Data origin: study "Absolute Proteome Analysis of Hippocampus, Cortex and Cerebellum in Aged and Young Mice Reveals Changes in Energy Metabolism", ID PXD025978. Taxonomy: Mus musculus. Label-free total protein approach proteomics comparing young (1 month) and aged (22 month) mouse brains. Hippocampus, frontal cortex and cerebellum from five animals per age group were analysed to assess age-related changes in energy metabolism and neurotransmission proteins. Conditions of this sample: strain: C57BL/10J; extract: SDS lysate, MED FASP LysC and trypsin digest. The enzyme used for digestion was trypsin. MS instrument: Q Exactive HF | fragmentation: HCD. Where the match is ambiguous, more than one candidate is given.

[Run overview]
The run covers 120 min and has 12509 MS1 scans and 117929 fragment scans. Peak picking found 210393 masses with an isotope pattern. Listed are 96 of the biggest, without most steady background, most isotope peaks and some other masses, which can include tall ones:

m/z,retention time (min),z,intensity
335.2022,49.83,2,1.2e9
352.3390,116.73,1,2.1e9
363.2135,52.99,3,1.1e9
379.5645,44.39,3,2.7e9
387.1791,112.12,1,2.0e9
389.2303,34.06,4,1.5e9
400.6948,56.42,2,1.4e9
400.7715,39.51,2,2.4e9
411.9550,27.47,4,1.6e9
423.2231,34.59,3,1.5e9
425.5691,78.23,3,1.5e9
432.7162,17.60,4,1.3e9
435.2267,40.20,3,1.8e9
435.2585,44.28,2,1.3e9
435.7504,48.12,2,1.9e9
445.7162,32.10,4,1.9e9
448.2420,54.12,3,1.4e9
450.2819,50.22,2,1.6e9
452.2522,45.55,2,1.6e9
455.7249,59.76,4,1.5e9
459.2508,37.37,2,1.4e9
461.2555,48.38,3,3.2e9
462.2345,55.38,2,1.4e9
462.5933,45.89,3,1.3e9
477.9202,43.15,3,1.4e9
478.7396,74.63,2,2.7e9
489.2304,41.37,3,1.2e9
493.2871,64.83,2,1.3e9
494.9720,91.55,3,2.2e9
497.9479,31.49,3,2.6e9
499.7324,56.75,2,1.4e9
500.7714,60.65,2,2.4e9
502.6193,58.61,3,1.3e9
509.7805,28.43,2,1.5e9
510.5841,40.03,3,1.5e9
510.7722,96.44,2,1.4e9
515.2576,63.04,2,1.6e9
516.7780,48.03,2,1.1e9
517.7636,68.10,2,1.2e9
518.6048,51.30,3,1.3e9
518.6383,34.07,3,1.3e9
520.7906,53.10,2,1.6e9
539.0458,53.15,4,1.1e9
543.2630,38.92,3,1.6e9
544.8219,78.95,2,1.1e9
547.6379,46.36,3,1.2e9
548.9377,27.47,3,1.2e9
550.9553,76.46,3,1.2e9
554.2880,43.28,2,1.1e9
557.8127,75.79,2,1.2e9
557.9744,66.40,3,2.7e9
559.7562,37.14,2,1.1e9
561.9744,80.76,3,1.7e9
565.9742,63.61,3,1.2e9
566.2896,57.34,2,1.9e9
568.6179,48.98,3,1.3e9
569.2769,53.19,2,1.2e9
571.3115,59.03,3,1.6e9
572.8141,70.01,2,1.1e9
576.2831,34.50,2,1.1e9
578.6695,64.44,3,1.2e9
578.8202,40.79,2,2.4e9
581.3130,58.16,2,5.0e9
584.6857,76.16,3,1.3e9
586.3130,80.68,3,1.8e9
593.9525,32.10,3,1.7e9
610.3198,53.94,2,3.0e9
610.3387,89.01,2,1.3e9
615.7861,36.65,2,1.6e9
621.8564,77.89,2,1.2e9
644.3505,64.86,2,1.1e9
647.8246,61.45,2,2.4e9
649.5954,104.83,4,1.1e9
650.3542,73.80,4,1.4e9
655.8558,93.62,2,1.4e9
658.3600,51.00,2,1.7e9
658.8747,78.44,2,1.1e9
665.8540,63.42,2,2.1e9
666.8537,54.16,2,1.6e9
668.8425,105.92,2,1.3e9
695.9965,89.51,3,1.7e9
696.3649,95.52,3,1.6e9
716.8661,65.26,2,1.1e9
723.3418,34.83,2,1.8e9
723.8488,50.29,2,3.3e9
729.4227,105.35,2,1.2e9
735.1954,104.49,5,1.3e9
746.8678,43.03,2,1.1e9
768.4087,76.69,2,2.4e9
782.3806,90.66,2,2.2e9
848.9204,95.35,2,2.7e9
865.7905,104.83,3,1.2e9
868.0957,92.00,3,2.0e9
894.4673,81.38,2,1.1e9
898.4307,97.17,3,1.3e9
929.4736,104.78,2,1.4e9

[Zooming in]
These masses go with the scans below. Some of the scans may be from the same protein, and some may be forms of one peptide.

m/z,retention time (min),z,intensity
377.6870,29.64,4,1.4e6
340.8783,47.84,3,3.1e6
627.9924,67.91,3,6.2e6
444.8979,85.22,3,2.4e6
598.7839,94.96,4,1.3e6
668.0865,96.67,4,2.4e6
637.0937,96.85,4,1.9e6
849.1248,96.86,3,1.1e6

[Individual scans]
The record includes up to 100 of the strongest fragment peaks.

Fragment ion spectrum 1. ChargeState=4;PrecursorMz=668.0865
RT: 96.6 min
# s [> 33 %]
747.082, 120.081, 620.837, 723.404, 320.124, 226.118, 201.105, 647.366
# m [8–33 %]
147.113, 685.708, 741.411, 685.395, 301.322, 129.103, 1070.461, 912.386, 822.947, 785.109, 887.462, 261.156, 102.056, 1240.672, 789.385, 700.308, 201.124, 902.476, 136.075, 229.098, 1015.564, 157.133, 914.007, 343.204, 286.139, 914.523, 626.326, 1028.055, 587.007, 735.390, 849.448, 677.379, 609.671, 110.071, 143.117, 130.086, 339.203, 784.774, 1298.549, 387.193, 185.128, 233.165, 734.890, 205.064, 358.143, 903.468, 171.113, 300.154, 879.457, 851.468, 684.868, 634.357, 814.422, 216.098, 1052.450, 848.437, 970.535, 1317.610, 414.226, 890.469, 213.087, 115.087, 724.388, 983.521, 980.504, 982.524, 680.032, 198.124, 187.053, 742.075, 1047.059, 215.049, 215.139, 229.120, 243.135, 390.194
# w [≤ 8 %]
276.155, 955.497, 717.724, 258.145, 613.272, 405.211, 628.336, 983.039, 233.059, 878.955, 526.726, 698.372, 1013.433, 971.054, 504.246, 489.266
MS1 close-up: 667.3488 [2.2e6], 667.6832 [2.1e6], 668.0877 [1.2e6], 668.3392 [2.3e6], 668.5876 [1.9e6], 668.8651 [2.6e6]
Ranked matches: {"ECLERSPDTGLDLPQLLYHVENK": "confident"}
Protein: Inositol polyphosphate 1-phosphatase (Inpp1, P49442)
Annotation: 147.113 is y1+; 261.156 is y2+; 390.194 is y3+; 489.266 is y4+; 626.326 is y5+; 789.385 is y6+; 902.476 is y7+; 1015.564 is y8+; 1240.672 is y10+; 620.837 is y10++; 414.226 is y10+++; 677.379 is y11++; 734.890 is y12++; 233.059 is b2+; 129.103 is y1-H2O+; 130.086 is y1-NH3+; 215.049 is b2-H2O+; 613.272 is b5-H2O+; 700.308 is b6-H2O+; 912.386 is b8-H2O+; 1013.433 is b9-H2O+; 1070.461 is b10-H2O+; 1298.549 is b12-H2O+; 102.056 is a1+; 205.064 is a2+; 286.139 is internal GLD; 339.203 is internal LPQ; 110.071 is imm H; 136.075 is imm Y; 735.390 is y12++ isotope

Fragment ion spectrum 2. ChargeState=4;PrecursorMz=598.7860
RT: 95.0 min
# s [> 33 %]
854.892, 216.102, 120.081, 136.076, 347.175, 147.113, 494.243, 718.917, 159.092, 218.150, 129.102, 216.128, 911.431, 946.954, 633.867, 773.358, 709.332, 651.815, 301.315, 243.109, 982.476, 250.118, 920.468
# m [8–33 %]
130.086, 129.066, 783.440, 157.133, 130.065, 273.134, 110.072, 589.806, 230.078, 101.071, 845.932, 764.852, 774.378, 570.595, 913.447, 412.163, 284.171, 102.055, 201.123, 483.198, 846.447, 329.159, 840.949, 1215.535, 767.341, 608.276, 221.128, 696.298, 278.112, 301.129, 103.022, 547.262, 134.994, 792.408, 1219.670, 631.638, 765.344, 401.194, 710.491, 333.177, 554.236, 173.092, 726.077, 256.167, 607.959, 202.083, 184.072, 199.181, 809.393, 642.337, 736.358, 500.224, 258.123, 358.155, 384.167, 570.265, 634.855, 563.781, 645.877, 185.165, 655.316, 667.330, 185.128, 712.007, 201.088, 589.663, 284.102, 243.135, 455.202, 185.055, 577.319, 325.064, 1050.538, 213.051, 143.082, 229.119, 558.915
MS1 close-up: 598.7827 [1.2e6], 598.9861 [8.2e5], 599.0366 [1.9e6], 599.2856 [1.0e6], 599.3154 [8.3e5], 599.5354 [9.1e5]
Ranked matches: {"AGNWAAIYQDIRHEASDFPCK": "confident"}
Protein: Tyrosine-protein phosphatase non-receptor type 1 (Ptpn1, P35821)
Annotation: 147.113 is y1+; 250.118 is y2+; 347.175 is y3+; 494.243 is y4+; 696.298 is y6+; 767.341 is y7+; 651.815 is y11++; 709.332 is y12++; 773.358 is y13++; 854.892 is y14++; 570.265 is y14+++; 911.431 is y15++; 607.959 is y15+++; 946.954 is y16++; 631.638 is y16+++; 982.476 is y17++; 655.316 is y17+++; 129.066 is b2+; 243.109 is b3+; 500.224 is b5+; 129.102 is y1-H2O+; 130.086 is y1-NH3+; 764.852 is y13-NH3++; 412.163 is b4-NH3+; 483.198 is b5-NH3+; 554.236 is b6-NH3+; 667.330 is b7-NH3+; 101.071 is a2+; 143.082 is internal AA; 157.133 is internal AI-CO; 173.092 is internal EA-CO; 185.128 is internal AI; 201.088 is internal EA; 201.123 is internal DI-CO; 229.119 is internal DI; 256.167 is internal AAI; 258.123 is internal WA; 273.134 is internal NW-CO; 301.129 is internal NW; 329.159 is internal WAA; 102.055 is imm E; 110.072 is imm H; 120.081 is imm F; 136.076 is imm Y; 159.092 is imm W; 570.595 is y14+++ isotope

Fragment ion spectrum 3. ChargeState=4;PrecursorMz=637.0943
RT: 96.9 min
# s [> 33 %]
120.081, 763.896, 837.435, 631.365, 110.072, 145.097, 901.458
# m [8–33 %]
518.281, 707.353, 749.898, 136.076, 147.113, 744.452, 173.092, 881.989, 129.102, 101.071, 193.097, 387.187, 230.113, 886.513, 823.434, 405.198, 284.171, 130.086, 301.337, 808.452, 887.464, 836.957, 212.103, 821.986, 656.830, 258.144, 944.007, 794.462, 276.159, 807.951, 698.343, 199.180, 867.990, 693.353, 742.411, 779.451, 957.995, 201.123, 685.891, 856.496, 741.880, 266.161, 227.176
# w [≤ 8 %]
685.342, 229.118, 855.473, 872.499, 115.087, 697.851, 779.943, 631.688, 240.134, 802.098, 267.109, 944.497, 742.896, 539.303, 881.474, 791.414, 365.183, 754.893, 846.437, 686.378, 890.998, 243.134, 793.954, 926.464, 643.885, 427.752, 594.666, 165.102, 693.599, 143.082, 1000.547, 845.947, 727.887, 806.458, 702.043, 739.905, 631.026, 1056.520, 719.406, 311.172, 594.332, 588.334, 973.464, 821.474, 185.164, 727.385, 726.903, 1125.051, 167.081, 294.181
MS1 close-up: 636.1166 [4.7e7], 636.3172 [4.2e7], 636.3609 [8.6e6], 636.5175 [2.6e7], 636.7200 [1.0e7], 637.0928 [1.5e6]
Ranked matches: {"AANIARACRQQETLFQLLIEEK": "confident"}
Protein: Inositol polyphosphate 1-phosphatase (Inpp1, P49442)
Annotation: 147.113 is y1+; 276.159 is y2+; 405.198 is y3+; 518.281 is y4+; 631.365 is y5+; 744.452 is y6+; 872.499 is y7+; 143.082 is b2+; 656.830 is b12++; 707.353 is b13++; 763.896 is b14++; 837.435 is b15++; 901.458 is b16++; 957.995 is b17++; 129.102 is y1-H2O+; 130.086 is y1-NH3+; 258.144 is y2-H2O+; 387.187 is y3-H2O+; 855.473 is y7-NH3+; 427.752 is y7-H2O++; 698.343 is b13-H2O++; 754.893 is b14-H2O++; 115.087 is a2+; 199.180 is internal LL-CO; 227.176 is internal LL; 243.134 is internal IE; 101.071 is imm Q; 120.081 is imm F

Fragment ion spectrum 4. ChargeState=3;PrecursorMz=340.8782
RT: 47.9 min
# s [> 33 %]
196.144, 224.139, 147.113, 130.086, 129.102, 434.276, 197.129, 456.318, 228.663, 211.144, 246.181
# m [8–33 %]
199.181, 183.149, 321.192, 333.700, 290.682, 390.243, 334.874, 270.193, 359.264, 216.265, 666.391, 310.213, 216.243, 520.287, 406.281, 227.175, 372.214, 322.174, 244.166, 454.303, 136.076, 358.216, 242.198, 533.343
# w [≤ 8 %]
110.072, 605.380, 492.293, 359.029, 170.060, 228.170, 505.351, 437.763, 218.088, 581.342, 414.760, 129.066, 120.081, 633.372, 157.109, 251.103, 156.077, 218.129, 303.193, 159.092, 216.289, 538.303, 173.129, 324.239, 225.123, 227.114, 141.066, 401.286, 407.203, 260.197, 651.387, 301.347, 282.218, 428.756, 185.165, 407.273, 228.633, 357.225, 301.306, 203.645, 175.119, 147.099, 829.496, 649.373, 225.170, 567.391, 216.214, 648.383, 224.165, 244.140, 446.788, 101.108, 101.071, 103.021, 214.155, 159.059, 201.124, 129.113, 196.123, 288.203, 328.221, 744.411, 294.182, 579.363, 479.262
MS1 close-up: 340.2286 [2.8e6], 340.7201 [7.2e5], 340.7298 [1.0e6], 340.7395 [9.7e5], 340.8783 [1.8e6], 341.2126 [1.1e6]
Ranked matches: {"QLLSRYLK": "confident"}
Protein: Glycylpeptide N-tetradecanoyltransferase 1 (Nmt1, O70310)
Annotation: 147.113 is y1+; 260.197 is y2+; 579.363 is y4+; 666.391 is y5+; 333.700 is y5++; 390.243 is y6++; 446.788 is y7++; 437.763 is b7++; 129.102 is y1-H2O+; 130.086 is y1-NH3+; 648.383 is y5-H2O+; 649.373 is y5-NH3+; 224.139 is b2-H2O+; 225.123 is b2-NH3+; 581.342 is b5-NH3+; 290.682 is b5-H2O++; 744.411 is b6-NH3+; 372.214 is b6-H2O++; 428.756 is b7-H2O++; 101.071 is a1+; 214.155 is a2+; 334.874 is precursor-H2O+++; 357.225 is internal LSR; 407.203 is internal SRY; 520.287 is internal LSRY; 101.108 is imm K; 129.113 is imm R; 136.076 is imm Y

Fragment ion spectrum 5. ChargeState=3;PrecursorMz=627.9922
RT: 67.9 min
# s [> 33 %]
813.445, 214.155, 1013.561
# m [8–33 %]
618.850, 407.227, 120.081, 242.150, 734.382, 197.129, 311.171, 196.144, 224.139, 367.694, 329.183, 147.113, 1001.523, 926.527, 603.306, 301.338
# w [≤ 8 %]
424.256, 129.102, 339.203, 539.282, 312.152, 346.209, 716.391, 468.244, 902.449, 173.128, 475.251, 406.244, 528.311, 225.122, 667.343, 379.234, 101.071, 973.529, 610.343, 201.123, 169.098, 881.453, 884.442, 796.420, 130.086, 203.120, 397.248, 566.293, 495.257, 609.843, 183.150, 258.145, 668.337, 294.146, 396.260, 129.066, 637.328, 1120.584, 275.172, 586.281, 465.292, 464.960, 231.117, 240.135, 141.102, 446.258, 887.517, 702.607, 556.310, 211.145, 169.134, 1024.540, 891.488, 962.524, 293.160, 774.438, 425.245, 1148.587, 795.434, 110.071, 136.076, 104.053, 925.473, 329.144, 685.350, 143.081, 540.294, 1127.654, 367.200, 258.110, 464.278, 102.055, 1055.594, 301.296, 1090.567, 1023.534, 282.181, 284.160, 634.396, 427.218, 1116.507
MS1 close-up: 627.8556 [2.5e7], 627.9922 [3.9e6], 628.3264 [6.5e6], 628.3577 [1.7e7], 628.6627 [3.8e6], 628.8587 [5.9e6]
Ranked matches: {"AALSRVCGGSVFPAAGAGYK": "probable"}
Protein: Inositol polyphosphate 1-phosphatase (Inpp1, P49442)
Annotation: 147.113 is y1+; 367.200 is y3+; 495.257 is y5+; 566.293 is y6+; 637.328 is y7+; 734.382 is y8+; 367.694 is y8++; 881.453 is y9+; 143.081 is b2+; 902.449 is b10+; 1001.523 is b11+; 1148.587 is b12+; 129.102 is y1-H2O+; 130.086 is y1-NH3+; 884.442 is b10-H2O+; 685.350 is b15-H2O++; 973.529 is a11+; 120.081 is imm F; 136.076 is imm Y
Apparently also in the isolation window: QLSLPLQEAQK [z=2] - 242.150 is b2+; 275.172 is y2+; 329.183 is b3+; 346.209 is y3+; 475.251 is y4+; 603.306 is y5+; 716.391 is y6+; 813.445 is y7+; 926.527 is y8+; 1013.561 is y9+

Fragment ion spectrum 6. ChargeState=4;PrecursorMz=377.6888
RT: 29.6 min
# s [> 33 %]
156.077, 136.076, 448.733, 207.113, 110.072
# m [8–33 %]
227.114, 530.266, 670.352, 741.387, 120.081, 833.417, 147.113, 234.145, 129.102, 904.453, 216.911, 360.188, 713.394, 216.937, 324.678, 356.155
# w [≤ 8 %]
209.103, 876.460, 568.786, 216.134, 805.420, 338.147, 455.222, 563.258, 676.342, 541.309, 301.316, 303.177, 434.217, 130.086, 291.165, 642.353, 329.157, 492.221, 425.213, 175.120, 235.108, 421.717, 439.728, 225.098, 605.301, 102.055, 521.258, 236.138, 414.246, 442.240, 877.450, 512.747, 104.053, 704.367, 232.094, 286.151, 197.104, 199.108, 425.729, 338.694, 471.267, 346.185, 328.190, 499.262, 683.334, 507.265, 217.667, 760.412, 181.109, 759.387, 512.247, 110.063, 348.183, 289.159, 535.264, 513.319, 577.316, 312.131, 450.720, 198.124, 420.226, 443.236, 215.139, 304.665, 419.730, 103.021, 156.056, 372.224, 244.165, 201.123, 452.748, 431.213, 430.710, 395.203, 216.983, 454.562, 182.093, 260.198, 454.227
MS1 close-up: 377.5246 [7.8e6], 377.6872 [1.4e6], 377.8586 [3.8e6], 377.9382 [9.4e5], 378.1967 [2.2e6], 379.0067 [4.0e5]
Ranked matches: {"FSHLSRNMTMQR": "probable"}
Protein: Glycylpeptide N-tetradecanoyltransferase 1 (Nmt1, O70310)
Annotation: 175.120 is y1+; 303.177 is y2+; 434.217 is y3+; 535.264 is y4+; 512.247 is y8++; 568.786 is y9++; 425.213 is y10+++; 454.227 is y11+++; 235.108 is b2+; 421.717 is b7++; 286.151 is y2-NH3+; 209.103 is y3-NH3++; 207.113 is a2+; 471.267 is internal LSRN; 104.053 is imm M; 110.072 is imm H; 120.081 is imm F; 454.562 is y11+++ isotope

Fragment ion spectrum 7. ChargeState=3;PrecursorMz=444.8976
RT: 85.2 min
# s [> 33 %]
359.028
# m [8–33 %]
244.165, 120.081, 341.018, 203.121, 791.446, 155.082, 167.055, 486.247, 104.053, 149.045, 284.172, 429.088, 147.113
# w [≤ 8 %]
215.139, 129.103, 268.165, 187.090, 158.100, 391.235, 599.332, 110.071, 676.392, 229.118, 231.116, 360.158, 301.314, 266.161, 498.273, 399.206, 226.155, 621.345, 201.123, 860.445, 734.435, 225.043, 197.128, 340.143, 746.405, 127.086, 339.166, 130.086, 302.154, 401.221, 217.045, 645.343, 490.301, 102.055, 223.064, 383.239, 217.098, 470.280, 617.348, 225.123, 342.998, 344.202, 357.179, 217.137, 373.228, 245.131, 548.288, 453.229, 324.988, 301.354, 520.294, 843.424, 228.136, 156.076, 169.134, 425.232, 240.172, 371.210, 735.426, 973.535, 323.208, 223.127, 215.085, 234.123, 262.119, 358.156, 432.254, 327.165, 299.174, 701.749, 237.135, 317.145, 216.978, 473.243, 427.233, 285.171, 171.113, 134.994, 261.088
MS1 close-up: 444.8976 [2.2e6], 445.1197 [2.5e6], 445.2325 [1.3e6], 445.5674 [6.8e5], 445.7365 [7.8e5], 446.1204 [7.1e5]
Ranked matches: {"MVEINFLCVHK": "confident"}
Protein: Glycylpeptide N-tetradecanoyltransferase 1 (Nmt1, O70310) (or a close relative)
Annotation: 147.113 is y1+; 284.172 is y2+; 383.239 is y3+; 486.247 is y4+; 599.332 is y5+; 746.405 is y6+; 860.445 is y7+; 973.535 is y8+; 401.221 is y10+++; 231.116 is b2+; 360.158 is b3+; 473.243 is b4+; 129.103 is y1-H2O+; 130.086 is y1-NH3+; 266.161 is y2-H2O+; 843.424 is y7-NH3+; 203.121 is a2+; 339.166 is internal EIN-H2O; 340.143 is internal CVH; 357.179 is internal EIN; 453.229 is internal LCVH; 102.055 is imm E; 104.053 is imm M; 110.071 is imm H; 120.081 is imm F

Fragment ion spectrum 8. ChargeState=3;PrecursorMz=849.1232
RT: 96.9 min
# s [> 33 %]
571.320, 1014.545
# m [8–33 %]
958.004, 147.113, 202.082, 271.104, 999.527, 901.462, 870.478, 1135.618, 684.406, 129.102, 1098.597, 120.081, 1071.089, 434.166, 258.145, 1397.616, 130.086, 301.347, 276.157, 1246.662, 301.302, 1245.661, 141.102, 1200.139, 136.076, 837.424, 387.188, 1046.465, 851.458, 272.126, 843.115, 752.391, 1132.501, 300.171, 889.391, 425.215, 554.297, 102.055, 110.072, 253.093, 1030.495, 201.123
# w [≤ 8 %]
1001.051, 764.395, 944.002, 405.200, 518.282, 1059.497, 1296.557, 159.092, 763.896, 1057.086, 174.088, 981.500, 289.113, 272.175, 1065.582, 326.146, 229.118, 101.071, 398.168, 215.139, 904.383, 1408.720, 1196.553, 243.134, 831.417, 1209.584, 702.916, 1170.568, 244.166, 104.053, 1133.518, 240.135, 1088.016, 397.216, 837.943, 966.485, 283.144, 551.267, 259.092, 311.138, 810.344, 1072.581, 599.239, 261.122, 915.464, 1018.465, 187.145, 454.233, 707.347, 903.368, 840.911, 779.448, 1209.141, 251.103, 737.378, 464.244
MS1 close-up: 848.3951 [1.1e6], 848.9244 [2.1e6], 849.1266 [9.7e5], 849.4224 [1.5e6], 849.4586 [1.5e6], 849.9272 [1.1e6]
The same neutral mass as scan 3, at another charge and at about the same time. Shared peaks include that scan's b14++, b15++, b16++, b17++, y1+, y2+, y3+ and y4+.
Ranked matches: {"AANIARACRQQETLFQLLIEEK": "probable"}
Protein: Inositol polyphosphate 1-phosphatase (Inpp1, P49442)
Annotation: 147.113 is y1+; 276.157 is y2+; 405.200 is y3+; 518.282 is y4+; 464.244 is b9++; 707.347 is b13++; 763.896 is b14++; 837.424 is b15++; 901.462 is b16++; 958.004 is b17++; 1014.545 is b18++; 1071.089 is b19++; 1135.618 is b20++; 1200.139 is b21++; 129.102 is y1-H2O+; 130.086 is y1-NH3+; 258.145 is y2-H2O+; 387.188 is y3-H2O+; 966.485 is y16-NH3++; 843.115 is precursor-H2O+++; 101.071 is imm Q; 102.055 is imm E; 120.081 is imm F; 764.395 is b14++ isotope
Apparently also in the isolation window: NSSYFVEWIPNNVK [z=2] - 202.082 is b2+; 289.113 is b3+; 571.320 is y5+; 684.406 is y6+; 999.527 is y8+; 1098.597 is y9+; 1245.661 is y10+; 1408.720 is y11+

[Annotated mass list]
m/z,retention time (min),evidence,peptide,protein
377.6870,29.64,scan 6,FSHLSRNMTMQR,Nmt1
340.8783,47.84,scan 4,QLLSRYLK,Nmt1
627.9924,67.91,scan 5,AALSRVCGGSVFPAAGAGYK,Inpp1
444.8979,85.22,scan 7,MVEINFLCVHK,Nmt1 (or a close relative)
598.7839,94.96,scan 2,AGNWAAIYQDIRHEASDFPCK,Ptpn1
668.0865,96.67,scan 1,ECLERSPDTGLDLPQLLYHVENK,Inpp1
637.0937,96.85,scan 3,AANIARACRQQETLFQLLIEEK,Inpp1
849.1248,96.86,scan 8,AANIARACRQQETLFQLLIEEK,Inpp1

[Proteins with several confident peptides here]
- Scans 1, 3, 5 and 8: 3 peptides of Inositol polyphosphate 1-phosphatase (Inpp1, P49442). These scans cover residues 15-36, 271-290 and 333-355 of its 396 residues.
- Scans 4, 6 and 7: 3 peptides of Glycylpeptide N-tetradecanoyltransferase 1 (Nmt1, O70310). These scans cover residues 242-252, 311-322 and 351-358 of its 496 residues. 1 of the peptides could also come from a close relative.